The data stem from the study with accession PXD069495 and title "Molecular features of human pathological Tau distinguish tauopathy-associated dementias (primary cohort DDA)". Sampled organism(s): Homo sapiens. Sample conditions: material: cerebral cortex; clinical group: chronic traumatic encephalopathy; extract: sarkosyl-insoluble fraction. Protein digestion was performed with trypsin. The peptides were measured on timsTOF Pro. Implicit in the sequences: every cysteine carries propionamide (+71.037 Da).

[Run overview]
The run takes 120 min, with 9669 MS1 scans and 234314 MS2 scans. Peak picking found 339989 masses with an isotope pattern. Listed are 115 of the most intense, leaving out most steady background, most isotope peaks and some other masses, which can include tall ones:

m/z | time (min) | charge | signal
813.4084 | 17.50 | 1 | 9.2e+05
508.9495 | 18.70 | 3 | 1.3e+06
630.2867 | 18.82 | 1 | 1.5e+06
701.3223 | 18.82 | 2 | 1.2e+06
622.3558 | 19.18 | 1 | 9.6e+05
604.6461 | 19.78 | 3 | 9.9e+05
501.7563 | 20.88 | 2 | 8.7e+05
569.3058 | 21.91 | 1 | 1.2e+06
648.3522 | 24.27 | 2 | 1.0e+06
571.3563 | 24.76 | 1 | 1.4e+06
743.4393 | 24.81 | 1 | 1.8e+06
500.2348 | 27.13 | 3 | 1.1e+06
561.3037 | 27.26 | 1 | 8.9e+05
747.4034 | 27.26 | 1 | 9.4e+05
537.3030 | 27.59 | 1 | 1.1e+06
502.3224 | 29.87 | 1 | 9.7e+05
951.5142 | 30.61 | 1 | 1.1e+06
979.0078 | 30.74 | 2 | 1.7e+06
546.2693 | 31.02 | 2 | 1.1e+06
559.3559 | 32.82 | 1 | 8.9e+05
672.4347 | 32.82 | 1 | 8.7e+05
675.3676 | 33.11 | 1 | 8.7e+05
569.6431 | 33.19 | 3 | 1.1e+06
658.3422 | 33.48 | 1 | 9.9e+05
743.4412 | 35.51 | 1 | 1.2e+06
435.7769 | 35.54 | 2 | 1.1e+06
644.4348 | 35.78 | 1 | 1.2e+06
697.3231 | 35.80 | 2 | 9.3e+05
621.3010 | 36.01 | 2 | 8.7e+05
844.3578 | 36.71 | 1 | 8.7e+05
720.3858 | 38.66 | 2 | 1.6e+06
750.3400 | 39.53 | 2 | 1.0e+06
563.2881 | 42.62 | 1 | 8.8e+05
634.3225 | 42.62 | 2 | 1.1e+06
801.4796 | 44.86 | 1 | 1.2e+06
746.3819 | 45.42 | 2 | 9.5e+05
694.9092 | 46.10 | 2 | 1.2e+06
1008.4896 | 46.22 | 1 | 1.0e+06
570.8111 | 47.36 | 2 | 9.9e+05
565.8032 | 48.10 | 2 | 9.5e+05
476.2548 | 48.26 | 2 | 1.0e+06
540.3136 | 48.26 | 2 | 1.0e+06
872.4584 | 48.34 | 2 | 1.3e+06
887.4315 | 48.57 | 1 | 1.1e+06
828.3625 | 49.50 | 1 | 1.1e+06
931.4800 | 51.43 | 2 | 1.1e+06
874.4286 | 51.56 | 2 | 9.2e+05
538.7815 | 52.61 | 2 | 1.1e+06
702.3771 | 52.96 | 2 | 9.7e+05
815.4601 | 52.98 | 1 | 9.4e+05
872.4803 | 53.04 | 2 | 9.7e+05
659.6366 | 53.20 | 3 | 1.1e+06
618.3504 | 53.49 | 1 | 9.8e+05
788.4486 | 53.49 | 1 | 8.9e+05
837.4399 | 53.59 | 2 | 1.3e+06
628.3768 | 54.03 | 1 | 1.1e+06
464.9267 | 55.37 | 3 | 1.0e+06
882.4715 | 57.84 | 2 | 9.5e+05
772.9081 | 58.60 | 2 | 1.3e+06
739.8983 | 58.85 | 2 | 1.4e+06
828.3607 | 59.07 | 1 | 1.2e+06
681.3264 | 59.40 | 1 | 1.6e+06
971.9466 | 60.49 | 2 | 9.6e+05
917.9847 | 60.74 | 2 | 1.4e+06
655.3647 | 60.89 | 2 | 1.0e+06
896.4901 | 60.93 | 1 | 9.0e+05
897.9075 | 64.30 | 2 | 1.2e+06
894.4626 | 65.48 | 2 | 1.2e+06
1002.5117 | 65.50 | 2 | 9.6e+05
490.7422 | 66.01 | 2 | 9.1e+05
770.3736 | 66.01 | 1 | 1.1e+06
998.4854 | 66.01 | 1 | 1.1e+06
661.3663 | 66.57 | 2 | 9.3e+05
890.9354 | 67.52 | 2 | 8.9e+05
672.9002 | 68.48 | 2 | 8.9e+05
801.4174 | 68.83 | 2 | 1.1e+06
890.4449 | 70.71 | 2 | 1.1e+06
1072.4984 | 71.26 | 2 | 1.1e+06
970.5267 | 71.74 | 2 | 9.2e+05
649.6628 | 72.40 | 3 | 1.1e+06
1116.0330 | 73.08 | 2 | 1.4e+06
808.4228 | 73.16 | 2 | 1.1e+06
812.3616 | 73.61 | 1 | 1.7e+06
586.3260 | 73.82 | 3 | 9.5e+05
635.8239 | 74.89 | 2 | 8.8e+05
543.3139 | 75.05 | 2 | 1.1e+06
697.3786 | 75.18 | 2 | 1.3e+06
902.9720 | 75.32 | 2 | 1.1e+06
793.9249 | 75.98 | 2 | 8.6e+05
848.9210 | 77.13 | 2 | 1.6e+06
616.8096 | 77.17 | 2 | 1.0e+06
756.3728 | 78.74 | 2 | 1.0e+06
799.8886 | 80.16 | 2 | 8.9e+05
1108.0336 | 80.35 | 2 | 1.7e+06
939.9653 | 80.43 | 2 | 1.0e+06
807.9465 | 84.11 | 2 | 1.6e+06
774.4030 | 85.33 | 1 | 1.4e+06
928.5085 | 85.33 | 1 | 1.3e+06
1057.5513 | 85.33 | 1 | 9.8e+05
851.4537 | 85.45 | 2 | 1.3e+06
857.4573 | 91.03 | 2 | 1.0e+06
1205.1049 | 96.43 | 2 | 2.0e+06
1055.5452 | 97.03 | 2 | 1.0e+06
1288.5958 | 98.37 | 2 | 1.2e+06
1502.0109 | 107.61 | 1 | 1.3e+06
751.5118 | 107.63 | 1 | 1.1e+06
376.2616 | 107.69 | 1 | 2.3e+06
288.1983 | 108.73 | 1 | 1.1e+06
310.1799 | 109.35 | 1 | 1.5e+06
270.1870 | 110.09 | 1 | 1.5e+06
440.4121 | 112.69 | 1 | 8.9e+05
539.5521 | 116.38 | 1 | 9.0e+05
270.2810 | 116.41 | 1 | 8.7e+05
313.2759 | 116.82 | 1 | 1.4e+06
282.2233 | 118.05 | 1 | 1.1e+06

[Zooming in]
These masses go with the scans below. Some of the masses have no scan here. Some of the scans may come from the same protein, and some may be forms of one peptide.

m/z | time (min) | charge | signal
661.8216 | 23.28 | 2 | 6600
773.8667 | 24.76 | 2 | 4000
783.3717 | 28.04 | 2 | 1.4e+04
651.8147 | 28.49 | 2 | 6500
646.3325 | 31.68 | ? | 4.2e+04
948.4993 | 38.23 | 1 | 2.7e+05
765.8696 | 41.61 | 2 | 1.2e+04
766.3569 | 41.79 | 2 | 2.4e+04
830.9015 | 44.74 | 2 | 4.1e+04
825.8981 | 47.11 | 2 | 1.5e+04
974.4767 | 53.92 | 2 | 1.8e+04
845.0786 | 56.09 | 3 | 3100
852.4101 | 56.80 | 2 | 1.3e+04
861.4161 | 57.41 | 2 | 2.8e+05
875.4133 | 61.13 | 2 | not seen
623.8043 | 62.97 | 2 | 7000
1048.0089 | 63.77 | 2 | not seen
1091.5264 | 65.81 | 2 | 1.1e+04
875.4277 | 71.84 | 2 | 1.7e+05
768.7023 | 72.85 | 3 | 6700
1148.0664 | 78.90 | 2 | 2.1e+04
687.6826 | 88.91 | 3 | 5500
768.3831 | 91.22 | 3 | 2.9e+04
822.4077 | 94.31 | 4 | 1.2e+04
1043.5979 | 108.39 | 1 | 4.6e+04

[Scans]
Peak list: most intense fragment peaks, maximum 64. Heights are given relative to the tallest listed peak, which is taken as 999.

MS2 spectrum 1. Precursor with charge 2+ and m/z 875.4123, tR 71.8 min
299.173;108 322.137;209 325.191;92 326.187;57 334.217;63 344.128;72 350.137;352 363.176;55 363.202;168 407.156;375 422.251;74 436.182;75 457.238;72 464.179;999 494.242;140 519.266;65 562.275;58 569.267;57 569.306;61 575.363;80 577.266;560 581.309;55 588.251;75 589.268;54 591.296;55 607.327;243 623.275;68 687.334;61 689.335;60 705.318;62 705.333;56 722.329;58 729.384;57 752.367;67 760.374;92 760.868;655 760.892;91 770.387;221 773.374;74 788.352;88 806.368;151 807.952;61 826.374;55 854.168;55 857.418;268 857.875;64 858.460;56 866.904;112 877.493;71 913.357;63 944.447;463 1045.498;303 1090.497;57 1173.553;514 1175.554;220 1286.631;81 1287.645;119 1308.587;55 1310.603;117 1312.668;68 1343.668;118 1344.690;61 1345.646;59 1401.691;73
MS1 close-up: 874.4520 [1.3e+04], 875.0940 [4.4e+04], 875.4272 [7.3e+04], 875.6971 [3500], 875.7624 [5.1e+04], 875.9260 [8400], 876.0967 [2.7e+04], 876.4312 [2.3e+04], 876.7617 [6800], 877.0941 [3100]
Peptide matches:
#1 (fo)-SAYGGLQTSSYLMSTR [90%]
Source protein: Neurofilament light polypeptide (NEFL, P07196)
Peaks accounted for: 363.202: y3; 494.242: y4; 607.327: y5; 770.387: y6; 857.418: y7; 944.447: y8; 1045.498: y9; 1173.553: y10; 1286.631: y11; 1343.668: y12; 350.137: b3; 407.156: b4; 464.179: b5; 577.266: b6; 705.318: b7; 806.368: b8; 752.367: y6-18; 773.374: y14-18^2; 788.352: b8-18; 322.137: a3; 436.182: a5; 866.904: precursor-17^2; 299.173: int. GLQ; 1287.645: y11 M+1

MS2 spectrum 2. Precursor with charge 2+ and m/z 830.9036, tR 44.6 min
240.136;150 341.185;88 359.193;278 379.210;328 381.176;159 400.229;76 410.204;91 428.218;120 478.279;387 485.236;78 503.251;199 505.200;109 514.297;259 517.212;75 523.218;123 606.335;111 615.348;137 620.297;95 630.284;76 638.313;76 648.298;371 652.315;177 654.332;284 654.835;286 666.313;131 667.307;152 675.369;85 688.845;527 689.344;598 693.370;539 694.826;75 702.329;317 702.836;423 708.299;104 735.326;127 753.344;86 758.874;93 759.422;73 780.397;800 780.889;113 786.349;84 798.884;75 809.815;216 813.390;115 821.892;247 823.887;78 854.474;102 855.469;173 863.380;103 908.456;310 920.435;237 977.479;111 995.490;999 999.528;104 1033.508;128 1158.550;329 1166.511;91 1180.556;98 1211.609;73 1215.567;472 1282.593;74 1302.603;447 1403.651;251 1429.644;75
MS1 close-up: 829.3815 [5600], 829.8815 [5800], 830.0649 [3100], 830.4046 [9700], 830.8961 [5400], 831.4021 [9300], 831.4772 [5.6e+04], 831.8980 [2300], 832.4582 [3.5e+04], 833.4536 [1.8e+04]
Peptide matches:
#1 GSITSGYSQSSQVFGR [99%]
Source protein: Neurofilament light polypeptide (NEFL, P07196)
Peaks accounted for: 379.210: y3; 478.279: y4; 606.335: y5; 693.370: y6; 780.397: y7; 908.456: y8; 995.490: y9; 1158.550: y10; 1215.567: y11; 1302.603: y12; 1403.651: y13; 702.329: y13^2; 758.874: y14^2; 359.193: b4; 503.251: b6; 666.313: b7; 753.344: b8; 1282.593: b13; 1429.644: b14; 977.479: y9-18; 240.136: b3-18; 341.185: b4-18; 428.218: b5-18; 485.236: b6-18; 648.298: b7-18; 735.326: b8-18; 863.380: b9-18; 1166.511: b12-17; 638.313: a7; 821.892: precursor-18^2; 702.836: y13^2 M+1

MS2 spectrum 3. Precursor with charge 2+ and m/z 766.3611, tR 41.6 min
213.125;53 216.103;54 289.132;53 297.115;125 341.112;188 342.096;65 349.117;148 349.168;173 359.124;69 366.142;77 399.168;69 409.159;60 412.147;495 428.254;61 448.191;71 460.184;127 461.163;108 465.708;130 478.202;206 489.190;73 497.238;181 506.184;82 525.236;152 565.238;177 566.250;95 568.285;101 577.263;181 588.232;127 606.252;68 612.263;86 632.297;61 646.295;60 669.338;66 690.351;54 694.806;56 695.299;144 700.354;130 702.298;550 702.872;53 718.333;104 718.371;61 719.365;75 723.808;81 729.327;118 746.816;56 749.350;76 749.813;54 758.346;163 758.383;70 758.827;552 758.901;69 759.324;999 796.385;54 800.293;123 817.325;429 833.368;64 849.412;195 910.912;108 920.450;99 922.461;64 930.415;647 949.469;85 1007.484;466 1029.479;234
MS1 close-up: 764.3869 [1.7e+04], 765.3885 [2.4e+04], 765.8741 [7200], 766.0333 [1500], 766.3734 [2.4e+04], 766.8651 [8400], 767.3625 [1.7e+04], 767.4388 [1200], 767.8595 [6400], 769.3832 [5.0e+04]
Peptide matches:
#1 (pyro)-QNADISAMQDTINK [90%]
Source protein: Neurofilament light polypeptide (NEFL, P07196)
Peaks accounted for: 718.371: y6; 849.412: y7; 920.450: y8; 1007.484: y9; 297.115: b3; 412.147: b4; 525.236: b5; 612.263: b6; 700.354: y6-18; 497.238: a5

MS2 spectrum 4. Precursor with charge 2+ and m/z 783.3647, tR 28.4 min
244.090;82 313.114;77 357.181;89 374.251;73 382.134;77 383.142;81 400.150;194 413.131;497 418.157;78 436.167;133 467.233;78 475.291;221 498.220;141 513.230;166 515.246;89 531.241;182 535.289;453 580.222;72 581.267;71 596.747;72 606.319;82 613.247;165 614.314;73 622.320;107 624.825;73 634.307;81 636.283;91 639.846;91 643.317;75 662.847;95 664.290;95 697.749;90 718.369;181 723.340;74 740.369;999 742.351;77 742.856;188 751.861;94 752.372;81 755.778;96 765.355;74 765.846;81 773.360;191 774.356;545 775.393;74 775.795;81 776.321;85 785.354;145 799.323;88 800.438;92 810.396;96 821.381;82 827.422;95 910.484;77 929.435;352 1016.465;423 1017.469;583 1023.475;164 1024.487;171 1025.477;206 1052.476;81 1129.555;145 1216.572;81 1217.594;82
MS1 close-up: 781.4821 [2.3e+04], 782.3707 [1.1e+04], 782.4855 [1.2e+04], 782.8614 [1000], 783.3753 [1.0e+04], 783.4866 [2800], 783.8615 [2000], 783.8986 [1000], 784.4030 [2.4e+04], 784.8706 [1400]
Peptide matches:
#1 QN(deam)ADISAM(ox)QDTINK [30%]
Source protein: Neurofilament light polypeptide (NEFL, P07196), if the peptide is right
Peaks accounted for: 475.291: y4; 718.369: y6; 1023.475: y9; 244.090: b2; 413.131: b4-17; 613.247: b6-17; 774.356: precursor-18^2; 1024.487: y9 M+1

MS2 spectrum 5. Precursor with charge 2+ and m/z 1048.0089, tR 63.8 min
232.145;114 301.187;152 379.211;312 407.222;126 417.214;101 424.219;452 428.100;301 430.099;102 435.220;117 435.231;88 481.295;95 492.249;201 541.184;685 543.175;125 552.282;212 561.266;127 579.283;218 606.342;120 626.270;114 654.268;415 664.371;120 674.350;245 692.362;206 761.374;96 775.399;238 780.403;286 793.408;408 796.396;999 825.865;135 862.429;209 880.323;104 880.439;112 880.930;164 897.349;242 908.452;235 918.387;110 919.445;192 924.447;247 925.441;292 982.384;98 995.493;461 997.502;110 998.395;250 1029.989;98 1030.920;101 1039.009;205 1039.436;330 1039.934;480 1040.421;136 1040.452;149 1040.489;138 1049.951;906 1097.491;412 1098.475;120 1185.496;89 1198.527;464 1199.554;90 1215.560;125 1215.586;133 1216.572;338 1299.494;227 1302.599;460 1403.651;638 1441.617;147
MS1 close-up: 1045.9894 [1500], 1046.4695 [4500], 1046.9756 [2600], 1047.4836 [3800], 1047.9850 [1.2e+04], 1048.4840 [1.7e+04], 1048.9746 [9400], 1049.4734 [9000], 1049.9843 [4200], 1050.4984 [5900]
Compared with scan 2, the neutral mass is about 434.21 Da heavier. Shared peaks include that scan's y3, y5, y7, y8, y9, y11, y12 and y13. Shifted by that mass: that scan's b4 to 793.408 (b8 here).
Peptide matches:
#1 FTSVGSITSGYSQSSQVFGR [99%]
Source protein: Neurofilament light polypeptide (NEFL, P07196)
Peaks accounted for: 379.211: y3; 606.342: y5; 780.403: y7; 908.452: y8; 995.493: y9; 1215.586: y11; 1302.599: y12; 1403.651: y13; 435.220: b4; 492.249: b5; 579.283: b6; 692.362: b7; 793.408: b8; 880.439: b9; 1198.527: y11-17; 417.214: b4-18; 561.266: b6-18; 674.350: b7-18; 775.399: b8-18; 862.429: b9-18; 919.445: b10-18; 664.371: a7; 1039.009: precursor-18^2

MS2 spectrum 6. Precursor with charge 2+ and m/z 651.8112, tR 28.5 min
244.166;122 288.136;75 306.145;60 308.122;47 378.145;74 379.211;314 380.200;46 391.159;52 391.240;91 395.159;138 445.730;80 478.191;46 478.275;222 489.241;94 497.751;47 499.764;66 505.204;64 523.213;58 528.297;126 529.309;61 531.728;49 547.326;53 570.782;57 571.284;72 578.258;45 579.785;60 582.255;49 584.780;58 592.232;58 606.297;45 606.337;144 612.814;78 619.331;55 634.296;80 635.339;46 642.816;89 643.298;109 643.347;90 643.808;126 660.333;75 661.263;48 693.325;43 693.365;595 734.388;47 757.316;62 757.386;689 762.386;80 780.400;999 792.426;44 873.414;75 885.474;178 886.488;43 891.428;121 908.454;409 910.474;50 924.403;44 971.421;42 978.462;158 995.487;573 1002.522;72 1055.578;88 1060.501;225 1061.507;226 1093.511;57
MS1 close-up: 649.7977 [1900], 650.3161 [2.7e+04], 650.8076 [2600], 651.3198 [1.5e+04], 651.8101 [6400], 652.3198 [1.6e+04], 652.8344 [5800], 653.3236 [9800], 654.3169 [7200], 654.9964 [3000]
Compared with scan 2, this peptide measures about 358.18 Da lighter. Shared peaks include that scan's y3, y4, y5, y6, y7, y8 and y9. Shifted by that mass, divided by the ion's charge: scan 2's b7 to 308.122 (b3 here), b8 to 395.159 (b4 here), b13 to 924.403 (b9 here), y14^2 to 579.785 (y10^2 here).
Peptide matches:
#1 SGYSQSSQVFGR [99%]
Source protein: Neurofilament light polypeptide (NEFL, P07196)
Peaks accounted for: 379.211: y3; 478.275: y4; 606.337: y5; 693.365: y6; 780.400: y7; 908.454: y8; 995.487: y9; 579.785: y10^2; 308.122: b3; 395.159: b4; 523.213: b5; 924.403: b9; 762.386: y7-18; 891.428: y8-17; 445.730: y8-18^2; 978.462: y9-17; 489.241: y9-18^2; 570.782: y10-18^2; 505.204: b5-18; 592.232: b6-18; 643.298: precursor-17^2; 571.284: y10-18^2 M+1

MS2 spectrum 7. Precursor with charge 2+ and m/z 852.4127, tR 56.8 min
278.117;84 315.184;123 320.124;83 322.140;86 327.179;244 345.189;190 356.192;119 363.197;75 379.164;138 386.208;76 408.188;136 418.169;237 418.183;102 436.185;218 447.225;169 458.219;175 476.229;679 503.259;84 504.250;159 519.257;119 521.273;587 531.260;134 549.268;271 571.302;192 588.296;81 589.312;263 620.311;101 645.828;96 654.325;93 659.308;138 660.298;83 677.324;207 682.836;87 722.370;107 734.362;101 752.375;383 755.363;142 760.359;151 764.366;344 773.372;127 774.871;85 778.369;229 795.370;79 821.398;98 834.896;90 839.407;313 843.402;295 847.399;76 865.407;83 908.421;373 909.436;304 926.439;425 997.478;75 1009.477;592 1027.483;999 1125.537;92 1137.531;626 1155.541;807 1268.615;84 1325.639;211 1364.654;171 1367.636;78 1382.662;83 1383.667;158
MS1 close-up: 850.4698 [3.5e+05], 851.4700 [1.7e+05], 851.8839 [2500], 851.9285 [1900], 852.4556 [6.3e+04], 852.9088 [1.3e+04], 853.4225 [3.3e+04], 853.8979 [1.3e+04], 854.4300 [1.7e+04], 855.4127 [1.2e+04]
Peptide matches:
#1 SAYGGLQTSSYLMST(-h2o)R [50%]
#2 SAYGGLQTSSYLMS(-h2o)TR [35%]
The fragments leave the site open.
Source protein: Neurofilament light polypeptide (NEFL, P07196)
Peaks accounted for (best match): 345.189: y3; 476.229: y4; 589.312: y5; 752.375: y6; 839.407: y7; 926.439: y8; 1027.483: y9; 1155.541: y10; 1268.615: y11; 1325.639: y12; 1382.662: y13; 773.372: y14^2; 322.140: b3; 379.164: b4; 436.185: b5; 549.268: b6; 677.324: b7; 778.369: b8; 865.407: b9; 327.179: y3-18; 458.219: y4-18; 571.302: y5-18; 734.362: y6-18; 821.398: y7-18; 908.421: y8-18; 1009.477: y9-18; 1137.531: y10-18; 654.325: y12-18^2; 1364.654: y13-18; 682.836: y13-18^2; 764.366: y14-18^2; 418.169: b5-18; 531.260: b6-18; 659.308: b7-18; 660.298: b7-17; 760.359: b8-18; 847.399: b9-18; 408.188: a5; 521.273: a6; 843.402: precursor-18^2; 356.192: int. GGLQ

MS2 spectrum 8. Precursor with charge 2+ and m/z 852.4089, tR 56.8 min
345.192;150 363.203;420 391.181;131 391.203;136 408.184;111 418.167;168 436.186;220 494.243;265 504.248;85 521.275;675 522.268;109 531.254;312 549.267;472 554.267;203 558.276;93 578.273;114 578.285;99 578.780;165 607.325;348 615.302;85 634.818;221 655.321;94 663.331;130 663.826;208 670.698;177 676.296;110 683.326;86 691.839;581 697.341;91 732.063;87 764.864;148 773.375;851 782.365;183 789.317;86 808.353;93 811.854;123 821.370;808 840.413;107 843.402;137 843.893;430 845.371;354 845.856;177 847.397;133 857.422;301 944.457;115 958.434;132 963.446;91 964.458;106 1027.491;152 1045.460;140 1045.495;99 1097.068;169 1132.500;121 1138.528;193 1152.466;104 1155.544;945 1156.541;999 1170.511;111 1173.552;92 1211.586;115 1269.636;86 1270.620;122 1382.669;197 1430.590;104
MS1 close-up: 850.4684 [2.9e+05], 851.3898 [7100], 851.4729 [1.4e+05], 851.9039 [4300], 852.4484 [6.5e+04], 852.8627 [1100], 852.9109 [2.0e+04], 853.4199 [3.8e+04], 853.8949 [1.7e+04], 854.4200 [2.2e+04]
Relative to scan 1, the neutral mass is about 46.01 Da lighter. Shared peaks include that scan's y3, y4, y5, y7 and y8.
Peptide matches:
#1 SAYGGLQT(-h2o)SSYLMSTR [85%]
Source protein: Neurofilament light polypeptide (NEFL, P07196)
Peaks accounted for: 363.203: y3; 494.243: y4; 607.325: y5; 857.422: y7; 944.457: y8; 1027.491: y9; 1155.544: y10; 578.273: y10^2; 634.818: y11^2; 663.331: y12^2; 1382.669: y13; 691.839: y13^2; 773.375: y14^2; 436.186: b5; 549.267: b6; 847.397: b9; 345.192: y3-18; 1138.528: y10-17; 683.326: y13-17^2; 764.864: y14-17^2; 418.167: b5-18; 531.254: b6-18; 521.275: a6; 843.402: precursor-18^2; 843.893: precursor-17^2; 663.826: y12^2 M+1; 1156.541: y10 M+1

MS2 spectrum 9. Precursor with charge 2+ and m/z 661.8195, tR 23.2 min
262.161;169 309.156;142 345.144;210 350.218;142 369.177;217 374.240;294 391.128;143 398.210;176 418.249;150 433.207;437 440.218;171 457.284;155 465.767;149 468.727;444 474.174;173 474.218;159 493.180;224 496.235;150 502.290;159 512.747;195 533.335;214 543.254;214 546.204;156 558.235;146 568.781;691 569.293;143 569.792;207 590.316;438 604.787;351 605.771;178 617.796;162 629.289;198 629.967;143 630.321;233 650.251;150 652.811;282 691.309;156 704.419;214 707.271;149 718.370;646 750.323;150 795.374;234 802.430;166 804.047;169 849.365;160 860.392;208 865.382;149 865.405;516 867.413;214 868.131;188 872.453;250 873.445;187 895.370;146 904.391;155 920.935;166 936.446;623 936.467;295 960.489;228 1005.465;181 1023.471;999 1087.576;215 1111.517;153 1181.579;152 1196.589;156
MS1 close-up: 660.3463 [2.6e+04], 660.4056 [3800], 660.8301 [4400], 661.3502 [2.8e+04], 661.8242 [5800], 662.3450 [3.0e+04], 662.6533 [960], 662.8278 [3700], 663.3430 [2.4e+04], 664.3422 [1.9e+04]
Peptide matches:
#1 ADISAM(ox)QDTINK [99%]
Source protein: Neurofilament light polypeptide (NEFL, P07196)
Peaks accounted for: 374.240: y3; 590.316: y5; 718.370: y6; 865.405: y7; 433.207: y7^2; 936.446: y8; 468.727: y8^2; 1023.471: y9; 568.781: y10^2; 1005.465: y9-18; 369.177: b4-18; 440.218: b5-18; 652.811: precursor-18^2; 391.128: int. M(ox)QD

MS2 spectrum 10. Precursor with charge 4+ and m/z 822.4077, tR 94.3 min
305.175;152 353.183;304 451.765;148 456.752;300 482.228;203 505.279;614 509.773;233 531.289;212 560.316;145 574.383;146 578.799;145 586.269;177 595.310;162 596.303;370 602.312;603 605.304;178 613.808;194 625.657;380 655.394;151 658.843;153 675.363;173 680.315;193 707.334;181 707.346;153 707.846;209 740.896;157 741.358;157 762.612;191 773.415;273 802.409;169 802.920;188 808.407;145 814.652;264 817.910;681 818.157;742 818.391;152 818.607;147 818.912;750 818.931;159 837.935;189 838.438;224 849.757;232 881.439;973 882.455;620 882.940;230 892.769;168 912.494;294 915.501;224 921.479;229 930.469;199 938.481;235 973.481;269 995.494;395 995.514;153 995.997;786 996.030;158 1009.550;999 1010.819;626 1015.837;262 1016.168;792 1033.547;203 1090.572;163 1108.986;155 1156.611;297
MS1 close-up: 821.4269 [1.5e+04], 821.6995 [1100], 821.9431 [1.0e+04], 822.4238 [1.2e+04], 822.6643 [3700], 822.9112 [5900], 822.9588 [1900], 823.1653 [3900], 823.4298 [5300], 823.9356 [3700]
Peptide matches:
#1 QLQELEDKQNADISAMQDTINKLENELR [90%]
Source protein: Neurofilament light polypeptide (NEFL, P07196)
Peaks accounted for: 531.289: y4; 773.415: y6; 802.409: y13^2; 837.935: y14^2; 881.439: y15^2; 625.657: y16^3; 995.494: y17^2; 1015.837: y26^3; 613.808: b10^2; 353.183: b3-17; 482.228: b4-17; 595.310: b5-17; 817.910: precursor-18^4; 818.157: precursor-17^4; 838.438: y14^2 M+1; 995.997: y17^2 M+1; 1016.168: y26^3 M+1

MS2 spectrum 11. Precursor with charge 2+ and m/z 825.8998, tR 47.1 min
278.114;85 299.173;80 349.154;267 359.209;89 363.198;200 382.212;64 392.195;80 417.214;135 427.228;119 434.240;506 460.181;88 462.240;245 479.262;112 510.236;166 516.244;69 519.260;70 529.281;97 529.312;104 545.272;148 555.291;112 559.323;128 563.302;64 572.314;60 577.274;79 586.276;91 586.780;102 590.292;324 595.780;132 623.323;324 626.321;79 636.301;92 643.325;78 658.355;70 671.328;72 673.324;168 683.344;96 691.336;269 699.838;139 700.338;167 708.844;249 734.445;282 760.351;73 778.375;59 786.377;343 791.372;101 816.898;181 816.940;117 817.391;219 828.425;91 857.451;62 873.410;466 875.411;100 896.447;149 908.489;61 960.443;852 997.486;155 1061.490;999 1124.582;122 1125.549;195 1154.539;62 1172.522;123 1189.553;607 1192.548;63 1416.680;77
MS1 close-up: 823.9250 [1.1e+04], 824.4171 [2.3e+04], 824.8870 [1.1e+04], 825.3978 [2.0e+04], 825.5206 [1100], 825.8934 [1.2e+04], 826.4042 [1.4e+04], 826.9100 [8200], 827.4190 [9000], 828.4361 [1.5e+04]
Peptide matches:
#1 AYGGLQTSSYLM(ox)STR [99%]
Source protein: Neurofilament light polypeptide (NEFL, P07196)
Peaks accounted for: 363.198: y3; 510.236: y4; 623.323: y5; 786.377: y6; 873.410: y7; 960.443: y8; 1061.490: y9; 1189.553: y10; 1416.680: y13; 708.844: y13^2; 349.154: b4; 462.240: b5; 590.292: b6; 691.336: b7; 778.375: b8; 559.323: y5-64; 896.447: y8-64; 1125.549: y10-64; 1172.522: y10-17; 586.276: y10-18^2; 671.328: y12-18^2; 699.838: y13-18^2; 700.338: y13-17^2; 673.324: b7-18; 760.351: b8-18; 434.240: a5; 816.898: precursor-18^2; 817.391: precursor-17^2; 278.114: int. YGG; 299.173: int. GLQ; 586.780: y10-18^2 M+1

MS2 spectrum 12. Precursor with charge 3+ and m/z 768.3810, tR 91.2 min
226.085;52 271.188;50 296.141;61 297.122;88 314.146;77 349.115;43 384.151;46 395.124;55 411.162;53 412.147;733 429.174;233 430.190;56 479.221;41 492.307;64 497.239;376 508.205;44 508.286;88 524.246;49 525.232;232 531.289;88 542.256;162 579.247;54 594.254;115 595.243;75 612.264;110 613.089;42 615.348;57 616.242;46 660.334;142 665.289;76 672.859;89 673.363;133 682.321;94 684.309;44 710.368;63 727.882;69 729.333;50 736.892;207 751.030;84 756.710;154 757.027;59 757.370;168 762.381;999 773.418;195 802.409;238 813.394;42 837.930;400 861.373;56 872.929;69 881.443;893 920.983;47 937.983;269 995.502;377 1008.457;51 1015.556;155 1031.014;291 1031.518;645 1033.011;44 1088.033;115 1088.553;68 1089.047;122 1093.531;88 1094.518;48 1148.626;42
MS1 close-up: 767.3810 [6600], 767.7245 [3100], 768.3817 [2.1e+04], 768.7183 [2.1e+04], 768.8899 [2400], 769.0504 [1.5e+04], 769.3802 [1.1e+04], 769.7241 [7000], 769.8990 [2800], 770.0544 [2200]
Compared with scan 10, the neutral mass is about 983.48 Da lighter. Shared peaks include that scan's y4, y6, y13^2, y14^2, y15^2 and y17^2.
Peptide matches:
#1 QNADISAMQDTINKLENELR [99%]
Source protein: Neurofilament light polypeptide (NEFL, P07196)
Peaks accounted for: 531.289: y4; 660.334: y5; 773.418: y6; 1015.556: y8; 508.286: y8^2; 615.348: y10^2; 672.859: y11^2; 736.892: y12^2; 802.409: y13^2; 837.930: y14^2; 881.443: y15^2; 937.983: y16^2; 995.502: y17^2; 1031.014: y18^2; 1088.033: y19^2; 314.146: b3; 429.174: b4; 542.256: b5; 1008.457: b18^2; 727.882: y12-18^2; 872.929: y15-17^2; 226.085: b2-17; 297.122: b3-17; 411.162: b4-18; 412.147: b4-17; 524.246: b5-18; 525.232: b5-17; 612.264: b6-17; 682.321: b7-18; 813.394: b15-18^2; 762.381: precursor-18^3; 673.363: y11^2 M+1; 1031.518: y18^2 M+1

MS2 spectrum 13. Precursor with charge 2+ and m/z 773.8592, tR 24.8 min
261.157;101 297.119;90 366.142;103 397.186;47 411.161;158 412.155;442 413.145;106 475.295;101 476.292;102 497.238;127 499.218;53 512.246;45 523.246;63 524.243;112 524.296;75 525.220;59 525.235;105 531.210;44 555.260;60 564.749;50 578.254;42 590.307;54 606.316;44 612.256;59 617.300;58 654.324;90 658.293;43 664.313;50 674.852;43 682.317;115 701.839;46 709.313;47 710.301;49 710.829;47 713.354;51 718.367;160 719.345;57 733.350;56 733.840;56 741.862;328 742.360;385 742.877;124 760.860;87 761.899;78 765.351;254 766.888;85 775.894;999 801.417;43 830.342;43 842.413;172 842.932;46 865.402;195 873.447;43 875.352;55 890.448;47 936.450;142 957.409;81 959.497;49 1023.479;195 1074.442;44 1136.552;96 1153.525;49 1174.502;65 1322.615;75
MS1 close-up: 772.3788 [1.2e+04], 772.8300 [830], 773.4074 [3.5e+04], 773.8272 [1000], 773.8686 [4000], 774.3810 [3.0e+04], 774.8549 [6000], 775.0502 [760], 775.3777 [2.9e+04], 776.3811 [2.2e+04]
Against scan 9, the neutral mass is about 224.08 Da heavier. The peaks in common include scan 9's y5, y6, y7, y8 and y9.
Peptide matches:
#1 QNAD(-h2o)ISAM(ox)QDTINK [85%]
Source protein: Neurofilament light polypeptide (NEFL, P07196)
Peaks accounted for: 261.157: y2; 475.295: y4; 590.307: y5; 718.367: y6; 865.402: y7; 936.450: y8; 1023.479: y9; 512.246: y9^2; 1136.552: y10; 617.300: y11^2; 411.161: b4; 524.243: b5; 682.317: b7; 957.409: b9; 297.119: b3-17; 664.313: b7-18; 654.324: a7; 741.862: precursor-64^2; 765.351: precursor-17^2; 742.360: precursor-64^2 M+1

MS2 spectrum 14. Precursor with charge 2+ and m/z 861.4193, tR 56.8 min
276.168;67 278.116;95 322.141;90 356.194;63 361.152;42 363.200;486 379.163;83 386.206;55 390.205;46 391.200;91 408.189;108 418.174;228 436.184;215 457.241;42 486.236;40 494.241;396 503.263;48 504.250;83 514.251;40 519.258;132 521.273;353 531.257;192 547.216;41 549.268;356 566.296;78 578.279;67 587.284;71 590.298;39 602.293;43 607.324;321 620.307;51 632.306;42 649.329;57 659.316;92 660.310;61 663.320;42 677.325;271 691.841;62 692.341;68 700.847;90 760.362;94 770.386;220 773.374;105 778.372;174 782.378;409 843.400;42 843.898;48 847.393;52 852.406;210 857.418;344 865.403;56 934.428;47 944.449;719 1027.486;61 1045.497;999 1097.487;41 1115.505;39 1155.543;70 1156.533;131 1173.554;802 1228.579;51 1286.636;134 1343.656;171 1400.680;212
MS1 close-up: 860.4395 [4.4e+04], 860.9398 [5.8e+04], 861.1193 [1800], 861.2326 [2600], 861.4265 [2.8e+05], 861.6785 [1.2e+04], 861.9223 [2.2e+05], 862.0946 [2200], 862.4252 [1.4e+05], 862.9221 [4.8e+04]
Against scan 8, the neutral mass is about 18.02 Da heavier. Recurring here: that scan's b5, b6, y3, y4, y5, y7 and y8. Moved by the same mass, divided by the ion's charge: that scan's b9 to 865.403, y9 to 1045.497, y10 to 1173.554, y10^2 to 587.284, y13 to 1400.680.
Peptide matches:
#1 SAYGGLQTSSYLMSTR [99%]
Source protein: Neurofilament light polypeptide (NEFL, P07196)
Peaks accounted for: 276.168: y2; 363.200: y3; 494.241: y4; 607.324: y5; 770.386: y6; 857.418: y7; 944.449: y8; 1045.497: y9; 1173.554: y10; 587.284: y10^2; 1286.636: y11; 1343.656: y12; 1400.680: y13; 700.847: y13^2; 782.378: y14^2; 322.141: b3; 379.163: b4; 436.184: b5; 549.268: b6; 677.325: b7; 778.372: b8; 865.403: b9; 1115.505: b11; 1228.579: b12; 590.298: y5-17; 1027.486: y9-18; 514.251: y9-18^2; 1155.543: y10-18; 1156.533: y10-17; 578.279: y10-18^2; 663.320: y12-18^2; 691.841: y13-18^2; 692.341: y13-17^2; 773.374: y14-18^2; 361.152: b4-18; 418.174: b5-18; 531.257: b6-18; 659.316: b7-18; 660.310: b7-17; 760.362: b8-18; 847.393: b9-18; 934.428: b10-18; 1097.487: b11-18; 408.189: a5; 521.273: a6; 649.329: a7; 852.406: precursor-18^2; 278.116: int. YGG; 356.194: int. GGLQ; 391.200: int. YGGL

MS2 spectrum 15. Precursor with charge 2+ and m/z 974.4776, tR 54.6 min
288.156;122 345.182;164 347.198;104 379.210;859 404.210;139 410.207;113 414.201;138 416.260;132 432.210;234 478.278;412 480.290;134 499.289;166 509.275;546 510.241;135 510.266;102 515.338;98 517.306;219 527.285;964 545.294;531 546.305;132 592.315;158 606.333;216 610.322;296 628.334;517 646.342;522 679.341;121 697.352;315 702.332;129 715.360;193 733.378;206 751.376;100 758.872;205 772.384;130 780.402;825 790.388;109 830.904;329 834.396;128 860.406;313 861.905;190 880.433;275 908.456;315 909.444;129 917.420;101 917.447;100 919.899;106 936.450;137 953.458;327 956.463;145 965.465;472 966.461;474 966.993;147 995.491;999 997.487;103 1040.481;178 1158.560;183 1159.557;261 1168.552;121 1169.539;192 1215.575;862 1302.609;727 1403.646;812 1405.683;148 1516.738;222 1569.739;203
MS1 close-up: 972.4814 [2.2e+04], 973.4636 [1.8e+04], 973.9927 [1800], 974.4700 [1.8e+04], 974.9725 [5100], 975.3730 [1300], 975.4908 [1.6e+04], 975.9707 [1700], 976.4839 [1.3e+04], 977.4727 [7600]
Relative to scan 5, the neutral mass is about 147.06 Da lighter. Shared peaks include that scan's y3, y5, y7, y8, y9, y11, y12 and y13. Moved by the same mass: that scan's b4 to 288.156 (b3 here), b5 to 345.182 (b4 here), b6 to 432.210 (b5 here), b7 to 545.294 (b6 here), b8 to 646.342 (b7 here).
Peptide matches:
#1 TSVGSITSGYSQSSQVFGR [99%]
Source protein: Neurofilament light polypeptide (NEFL, P07196)
Peaks accounted for: 379.210: y3; 478.278: y4; 606.333: y5; 780.402: y7; 908.456: y8; 995.491: y9; 1158.560: y10; 1215.575: y11; 1302.609: y12; 1403.646: y13; 702.332: y13^2; 1516.738: y14; 758.872: y14^2; 830.904: y16^2; 880.433: y17^2; 288.156: b3; 345.182: b4; 432.210: b5; 545.294: b6; 646.342: b7; 733.378: b8; 790.388: b9; 953.458: b10; 1040.481: b11; 1168.552: b12; 1569.739: b16; 414.201: b5-18; 527.285: b6-18; 628.334: b7-18; 715.360: b8-18; 772.384: b9-18; 965.465: precursor-18^2; 1159.557: y10 M+1

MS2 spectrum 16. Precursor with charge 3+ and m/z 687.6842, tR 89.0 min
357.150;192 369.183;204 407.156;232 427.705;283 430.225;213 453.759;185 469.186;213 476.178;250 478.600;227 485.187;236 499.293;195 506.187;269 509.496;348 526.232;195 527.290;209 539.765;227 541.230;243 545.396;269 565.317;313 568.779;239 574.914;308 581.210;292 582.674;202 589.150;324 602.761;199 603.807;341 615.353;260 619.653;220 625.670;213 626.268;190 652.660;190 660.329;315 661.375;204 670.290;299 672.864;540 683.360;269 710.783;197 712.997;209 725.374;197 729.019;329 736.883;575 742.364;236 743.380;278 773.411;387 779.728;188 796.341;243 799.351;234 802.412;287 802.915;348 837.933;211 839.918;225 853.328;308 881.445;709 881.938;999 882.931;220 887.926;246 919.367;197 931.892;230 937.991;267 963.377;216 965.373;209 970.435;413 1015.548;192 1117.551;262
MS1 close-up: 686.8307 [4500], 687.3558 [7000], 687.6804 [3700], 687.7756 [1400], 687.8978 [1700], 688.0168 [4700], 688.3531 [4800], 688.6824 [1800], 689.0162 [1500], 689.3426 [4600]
Against scan 12, the neutral mass is about 242.09 Da lighter. Shared peaks include scan 12's y8, y10^2, y11^2, y12^2, y13^2, y14^2, y15^2 and y16^2.
Peptide matches:
#1 ADISAMQDTINKLENELR [99%]
Source protein: Neurofilament light polypeptide (NEFL, P07196)
Peaks accounted for: 660.329: y5; 773.411: y6; 1015.548: y8; 615.353: y10^2; 672.864: y11^2; 736.883: y12^2; 802.412: y13^2; 837.933: y14^2; 881.445: y15^2; 937.991: y16^2; 369.183: b4-18; 476.178: int. MQDT; 802.915: y13^2 M+1

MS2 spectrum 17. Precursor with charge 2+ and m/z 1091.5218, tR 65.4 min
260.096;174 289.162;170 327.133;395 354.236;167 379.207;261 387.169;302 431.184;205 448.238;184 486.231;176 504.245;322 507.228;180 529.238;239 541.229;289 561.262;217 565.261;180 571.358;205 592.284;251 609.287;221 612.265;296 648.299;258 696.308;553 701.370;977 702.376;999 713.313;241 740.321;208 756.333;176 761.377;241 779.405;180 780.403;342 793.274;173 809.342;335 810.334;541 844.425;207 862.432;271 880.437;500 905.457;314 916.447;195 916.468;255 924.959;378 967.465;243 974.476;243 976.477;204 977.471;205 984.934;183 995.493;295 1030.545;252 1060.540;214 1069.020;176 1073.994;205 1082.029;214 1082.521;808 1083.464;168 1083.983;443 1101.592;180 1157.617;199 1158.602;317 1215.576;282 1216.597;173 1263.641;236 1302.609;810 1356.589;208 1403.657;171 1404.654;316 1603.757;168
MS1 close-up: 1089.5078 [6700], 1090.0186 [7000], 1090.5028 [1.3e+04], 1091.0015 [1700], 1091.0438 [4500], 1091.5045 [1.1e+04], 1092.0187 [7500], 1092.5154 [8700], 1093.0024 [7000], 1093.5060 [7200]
Against scan 5, this peptide measures about 87.03 Da heavier. The peaks in common include that scan's y3, y7, y9, y11, y12 and y13. Shifted by that mass: scan 5's b7 to 779.405 (b8 here), b8 to 880.437 (b9 here), b9 to 967.465 (b10 here).
Peptide matches:
#1 SFTSVGSITSGYSQSSQVFGR [90%]
Source protein: Neurofilament light polypeptide (NEFL, P07196)
Peaks accounted for: 379.207: y3; 780.403: y7; 995.493: y9; 1215.576: y11; 1302.609: y12; 1403.657: y13; 1603.757: y15; 974.476: y19^2; 779.405: b8; 880.437: b9; 967.465: b10; 977.471: y9-18; 504.245: b5-18; 561.262: b6-18; 648.299: b7-18; 761.377: b8-18; 862.432: b9-18; 1082.521: precursor-18^2

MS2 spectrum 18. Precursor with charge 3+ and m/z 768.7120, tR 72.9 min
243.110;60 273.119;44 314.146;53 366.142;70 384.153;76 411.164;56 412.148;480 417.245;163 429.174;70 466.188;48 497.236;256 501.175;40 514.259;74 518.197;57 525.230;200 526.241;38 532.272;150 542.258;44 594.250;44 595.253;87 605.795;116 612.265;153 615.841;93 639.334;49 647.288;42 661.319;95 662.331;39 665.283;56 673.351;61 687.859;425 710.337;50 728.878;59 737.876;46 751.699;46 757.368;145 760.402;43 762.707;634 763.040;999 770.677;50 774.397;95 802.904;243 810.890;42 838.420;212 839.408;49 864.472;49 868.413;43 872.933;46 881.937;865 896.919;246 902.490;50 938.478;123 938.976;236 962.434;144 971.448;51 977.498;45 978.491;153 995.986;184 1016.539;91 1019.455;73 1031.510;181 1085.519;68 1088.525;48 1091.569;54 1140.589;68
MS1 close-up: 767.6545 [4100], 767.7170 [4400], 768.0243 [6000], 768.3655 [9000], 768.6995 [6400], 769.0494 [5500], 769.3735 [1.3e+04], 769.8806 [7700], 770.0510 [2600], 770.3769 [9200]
Against scan 12, this peptide measures about 0.99 Da heavier. Shared peaks include scan 12's b3, b4 and b5. Moved by the same mass, divided by the ion's charge: scan 12's y4 to 532.272, y5 to 661.319, y6 to 774.397, y8 to 1016.539, y10^2 to 615.841.
Peptide matches:
#1 QNADISAMQDTINKLEN(deam)ELR [99%]
Source protein: Neurofilament light polypeptide (NEFL, P07196)
Peaks accounted for: 417.245: y3; 532.272: y4; 661.319: y5; 774.397: y6; 902.490: y7; 1016.539: y8; 615.841: y10^2; 673.351: y11^2; 802.904: y13^2; 838.420: y14^2; 881.937: y15^2; 938.478: y16^2; 995.986: y17^2; 1031.510: y18^2; 1088.525: y19^2; 243.110: b2; 314.146: b3; 429.174: b4; 542.258: b5; 514.259: y4-18; 757.368: y6-17; 728.878: y12-17^2; 872.933: y15-18^2; 411.164: b4-18; 412.148: b4-17; 525.230: b5-17; 612.265: b6-17; 762.707: precursor-18^3; 763.040: precursor-17^3; 938.976: y16^2 M+1

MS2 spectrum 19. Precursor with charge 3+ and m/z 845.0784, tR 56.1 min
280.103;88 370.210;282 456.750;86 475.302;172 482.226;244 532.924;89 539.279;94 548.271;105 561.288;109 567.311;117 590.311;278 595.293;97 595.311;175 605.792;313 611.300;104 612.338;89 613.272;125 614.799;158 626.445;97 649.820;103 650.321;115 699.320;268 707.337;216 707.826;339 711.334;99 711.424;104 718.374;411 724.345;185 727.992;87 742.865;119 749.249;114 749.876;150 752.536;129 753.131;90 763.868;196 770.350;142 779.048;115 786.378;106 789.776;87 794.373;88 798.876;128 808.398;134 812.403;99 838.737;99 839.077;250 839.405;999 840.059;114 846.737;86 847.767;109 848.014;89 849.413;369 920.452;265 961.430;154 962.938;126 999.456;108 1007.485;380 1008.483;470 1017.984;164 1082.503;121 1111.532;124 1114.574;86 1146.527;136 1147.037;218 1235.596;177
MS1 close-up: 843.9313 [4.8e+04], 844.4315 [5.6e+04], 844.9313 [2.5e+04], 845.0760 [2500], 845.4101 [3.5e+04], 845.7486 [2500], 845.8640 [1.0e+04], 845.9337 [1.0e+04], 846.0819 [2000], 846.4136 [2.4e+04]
Relative to scan 3, this peptide measures about 1001.51 Da heavier. Recurring here: scan 3's y6, y7, y8 and y9.
Peptide matches:
#1 QLQELEDKQN(deam)ADISAMQDTINK [80%]
#2 QLQELEDKQ(deam)NADISAMQDTINK [15%]
The fragments leave the site open.
Source protein: Neurofilament light polypeptide (NEFL, P07196)
Peaks accounted for (best match): 590.311: y5; 718.374: y6; 849.413: y7; 920.452: y8; 1007.485: y9; 1235.596: y11; 711.334: y13^2; 839.405: y15^2; 961.430: y17^2; 1017.984: y18^2; 1082.503: y19^2; 1146.527: y20^2; 370.210: b3; 612.338: b5; 649.820: b11^2; 707.337: b12^2; 763.868: b13^2; 482.226: b4-17; 595.311: b5-17; 724.345: b6-17; 548.271: b9-17^2; 605.792: b10-17^2; 798.876: b14-17^2; 839.077: precursor-18^3; 650.321: b11^2 M+1; 1008.483: y9 M+1; 1147.037: y20^2 M+1

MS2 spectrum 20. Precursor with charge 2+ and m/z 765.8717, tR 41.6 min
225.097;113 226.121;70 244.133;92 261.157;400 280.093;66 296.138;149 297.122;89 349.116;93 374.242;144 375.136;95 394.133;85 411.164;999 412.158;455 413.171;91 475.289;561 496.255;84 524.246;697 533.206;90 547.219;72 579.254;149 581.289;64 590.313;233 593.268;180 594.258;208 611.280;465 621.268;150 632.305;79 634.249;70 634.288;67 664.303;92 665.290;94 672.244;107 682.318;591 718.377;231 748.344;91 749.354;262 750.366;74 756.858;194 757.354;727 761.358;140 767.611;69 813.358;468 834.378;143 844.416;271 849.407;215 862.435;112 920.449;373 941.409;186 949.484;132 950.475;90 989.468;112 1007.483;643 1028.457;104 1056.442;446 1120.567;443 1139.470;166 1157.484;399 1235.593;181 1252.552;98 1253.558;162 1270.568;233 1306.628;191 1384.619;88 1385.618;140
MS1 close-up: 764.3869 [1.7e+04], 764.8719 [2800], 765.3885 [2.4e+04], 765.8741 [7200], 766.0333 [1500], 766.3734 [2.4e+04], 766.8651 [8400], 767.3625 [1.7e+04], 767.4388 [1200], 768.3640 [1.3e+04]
Peptide matches: not identified

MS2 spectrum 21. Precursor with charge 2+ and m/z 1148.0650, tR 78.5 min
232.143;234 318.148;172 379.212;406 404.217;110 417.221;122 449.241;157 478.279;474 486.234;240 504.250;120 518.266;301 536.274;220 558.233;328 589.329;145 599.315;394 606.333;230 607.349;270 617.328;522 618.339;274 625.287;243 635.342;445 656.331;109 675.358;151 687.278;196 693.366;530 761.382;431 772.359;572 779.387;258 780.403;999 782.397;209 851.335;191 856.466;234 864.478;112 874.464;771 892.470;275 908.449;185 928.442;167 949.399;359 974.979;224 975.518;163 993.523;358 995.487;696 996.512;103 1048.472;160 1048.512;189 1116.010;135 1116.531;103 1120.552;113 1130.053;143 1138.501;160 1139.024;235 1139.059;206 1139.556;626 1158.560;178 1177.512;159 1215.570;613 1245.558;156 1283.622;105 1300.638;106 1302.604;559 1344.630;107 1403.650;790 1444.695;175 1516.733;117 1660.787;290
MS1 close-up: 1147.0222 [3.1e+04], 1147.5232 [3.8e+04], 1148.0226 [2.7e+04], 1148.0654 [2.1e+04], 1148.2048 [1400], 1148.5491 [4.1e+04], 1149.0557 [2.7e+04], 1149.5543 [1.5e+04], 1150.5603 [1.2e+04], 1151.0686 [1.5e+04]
Compared with scan 17, the neutral mass is about 113.09 Da heavier. The peaks in common include that scan's y3, y7, y9, y11, y12 and y13. Moved by the same mass: scan 17's b9 to 993.523 (b10 here).
Peptide matches:
#1 LSFTSVGSITSGYSQSSQVFGR [99%]
Source protein: Neurofilament light polypeptide (NEFL, P07196)
Peaks accounted for: 232.143: y2; 379.212: y3; 478.279: y4; 606.333: y5; 693.366: y6; 780.403: y7; 908.449: y8; 995.487: y9; 1158.560: y10; 1215.570: y11; 1302.604: y12; 1403.650: y13; 1516.733: y14; 1660.787: y16; 449.241: b4; 536.274: b5; 635.342: b6; 779.387: b8; 892.470: b9; 993.523: b10; 1300.638: b13; 675.358: y6-18; 518.266: b5-18; 617.328: b6-18; 761.382: b8-18; 874.464: b9-18; 975.518: b10-18; 864.478: a9; 1139.059: precursor-18^2; 1139.556: precursor-17^2

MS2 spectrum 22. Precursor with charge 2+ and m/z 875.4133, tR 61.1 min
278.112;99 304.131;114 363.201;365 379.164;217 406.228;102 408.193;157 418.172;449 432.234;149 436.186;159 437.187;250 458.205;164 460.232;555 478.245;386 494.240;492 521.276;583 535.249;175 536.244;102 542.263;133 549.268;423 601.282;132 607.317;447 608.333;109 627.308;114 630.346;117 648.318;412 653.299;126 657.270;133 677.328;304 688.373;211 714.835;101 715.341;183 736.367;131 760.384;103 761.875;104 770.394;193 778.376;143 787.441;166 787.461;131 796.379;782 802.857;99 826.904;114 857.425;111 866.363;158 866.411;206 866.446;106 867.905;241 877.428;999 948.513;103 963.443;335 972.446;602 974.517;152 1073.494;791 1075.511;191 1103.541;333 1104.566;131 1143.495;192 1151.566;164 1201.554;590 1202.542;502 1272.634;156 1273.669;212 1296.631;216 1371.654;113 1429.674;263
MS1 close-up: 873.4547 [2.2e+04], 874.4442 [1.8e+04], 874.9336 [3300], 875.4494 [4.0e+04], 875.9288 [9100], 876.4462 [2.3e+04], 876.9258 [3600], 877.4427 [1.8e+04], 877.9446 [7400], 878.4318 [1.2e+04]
The same precursor as scan 1, but 11 min earlier. A modification may sit on another residue here, which would move the fragments between the two sites. The peaks in common include that scan's y3, y4, y5, y6 and y7.
Peptide matches:
#1 SAYGGLQTS(fo)SYLMSTR [80%]
#2 SAYGGLQTSS(fo)YLMSTR [10%]
The fragments leave the site open.
Source protein: Neurofilament light polypeptide (NEFL, P07196)
Peaks accounted for (best match): 363.201: y3; 494.240: y4; 607.317: y5; 770.394: y6; 857.425: y7; 972.446: y8; 1073.494: y9; 1201.554: y10; 601.282: y10^2; 1371.654: y12; 714.835: y13^2; 796.379: y14^2; 379.164: b4; 436.186: b5; 549.268: b6; 677.328: b7; 778.376: b8; 1143.495: b11; 1296.631: y11-18; 304.131: b3-18; 418.172: b5-18; 521.276: a6; 866.411: precursor-18^2; 278.112: int. YGG

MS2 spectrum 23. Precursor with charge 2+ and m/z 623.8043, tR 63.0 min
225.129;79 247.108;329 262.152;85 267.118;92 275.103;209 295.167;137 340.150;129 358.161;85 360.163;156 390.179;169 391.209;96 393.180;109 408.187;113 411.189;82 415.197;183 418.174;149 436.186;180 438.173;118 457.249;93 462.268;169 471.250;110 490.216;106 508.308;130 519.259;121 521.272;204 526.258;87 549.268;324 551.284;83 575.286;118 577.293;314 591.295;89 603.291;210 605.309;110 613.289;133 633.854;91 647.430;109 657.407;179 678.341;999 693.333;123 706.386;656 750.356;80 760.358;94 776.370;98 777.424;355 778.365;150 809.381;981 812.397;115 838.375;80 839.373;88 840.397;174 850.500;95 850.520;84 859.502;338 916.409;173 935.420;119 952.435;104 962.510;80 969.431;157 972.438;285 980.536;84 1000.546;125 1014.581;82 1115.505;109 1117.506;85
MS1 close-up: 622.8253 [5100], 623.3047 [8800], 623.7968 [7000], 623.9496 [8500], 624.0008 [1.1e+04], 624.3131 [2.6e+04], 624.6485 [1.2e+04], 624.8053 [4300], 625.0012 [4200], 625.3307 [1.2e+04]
Against scan 14, this peptide measures about 475.23 Da lighter. Recurring here: scan 14's b5, b6, b8 and b11.
Peptide matches:
#1 SAYGGLQTSSYL [80%]
Source protein: Neurofilament light polypeptide (NEFL, P07196), if the peptide is right
Peaks accounted for: 295.167: y2; 436.186: b5; 549.268: b6; 778.365: b8; 952.435: b10; 1115.505: b11; 418.174: b5-18; 760.358: b8-18; 935.420: b10-17; 408.187: a5; 521.272: a6

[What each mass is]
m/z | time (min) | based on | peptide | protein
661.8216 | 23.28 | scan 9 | ADISAM(ox)QDTINK | NEFL
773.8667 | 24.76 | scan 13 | QNAD(-h2o)ISAM(ox)QDTINK | NEFL
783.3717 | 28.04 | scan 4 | QN(deam)ADISAM(ox)QDTINK (only a guess) | NEFL, if the peptide is right
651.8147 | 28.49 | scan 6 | SGYSQSSQVFGR | NEFL
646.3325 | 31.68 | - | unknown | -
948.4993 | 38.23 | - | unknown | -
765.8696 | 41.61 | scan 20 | unknown | -
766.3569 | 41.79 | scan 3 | (pyro)-QNADISAMQDTINK | NEFL
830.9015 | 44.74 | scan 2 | GSITSGYSQSSQVFGR | NEFL
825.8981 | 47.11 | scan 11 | AYGGLQTSSYLM(ox)STR | NEFL
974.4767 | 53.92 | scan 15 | TSVGSITSGYSQSSQVFGR | NEFL
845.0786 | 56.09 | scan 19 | QLQELEDKQN(deam)ADISAMQDTINK (site uncertain) | NEFL
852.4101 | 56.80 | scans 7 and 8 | SAYGGLQT(-h2o)SSYLMSTR | NEFL
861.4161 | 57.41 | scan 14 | SAYGGLQTSSYLMSTR | NEFL
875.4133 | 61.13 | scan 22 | SAYGGLQTS(fo)SYLMSTR (site uncertain) | NEFL
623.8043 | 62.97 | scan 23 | SAYGGLQTSSYL (uncertain) | NEFL, if the peptide is right
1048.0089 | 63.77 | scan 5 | FTSVGSITSGYSQSSQVFGR | NEFL
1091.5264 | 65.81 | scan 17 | SFTSVGSITSGYSQSSQVFGR | NEFL
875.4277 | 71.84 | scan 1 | (fo)-SAYGGLQTSSYLMSTR | NEFL
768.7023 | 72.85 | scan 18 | QNADISAMQDTINKLEN(deam)ELR | NEFL
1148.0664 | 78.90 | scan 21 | LSFTSVGSITSGYSQSSQVFGR | NEFL
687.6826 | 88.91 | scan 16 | ADISAMQDTINKLENELR | NEFL
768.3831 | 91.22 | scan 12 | QNADISAMQDTINKLENELR | NEFL
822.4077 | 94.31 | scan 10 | QLQELEDKQNADISAMQDTINKLENELR | NEFL
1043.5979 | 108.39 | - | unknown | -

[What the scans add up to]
- Scans 1, 2, 3, 5, 6, 7, 8, 9, 10, 11, 12, 13, 14, 15, 16, 17, 18, 19, 21 and 22: 14 peptides of Neurofilament light polypeptide (NEFL, P07196). These scans cover residues 332-359 and 400-437 of its 543 residues. Scans 4 and 23 may belong here too.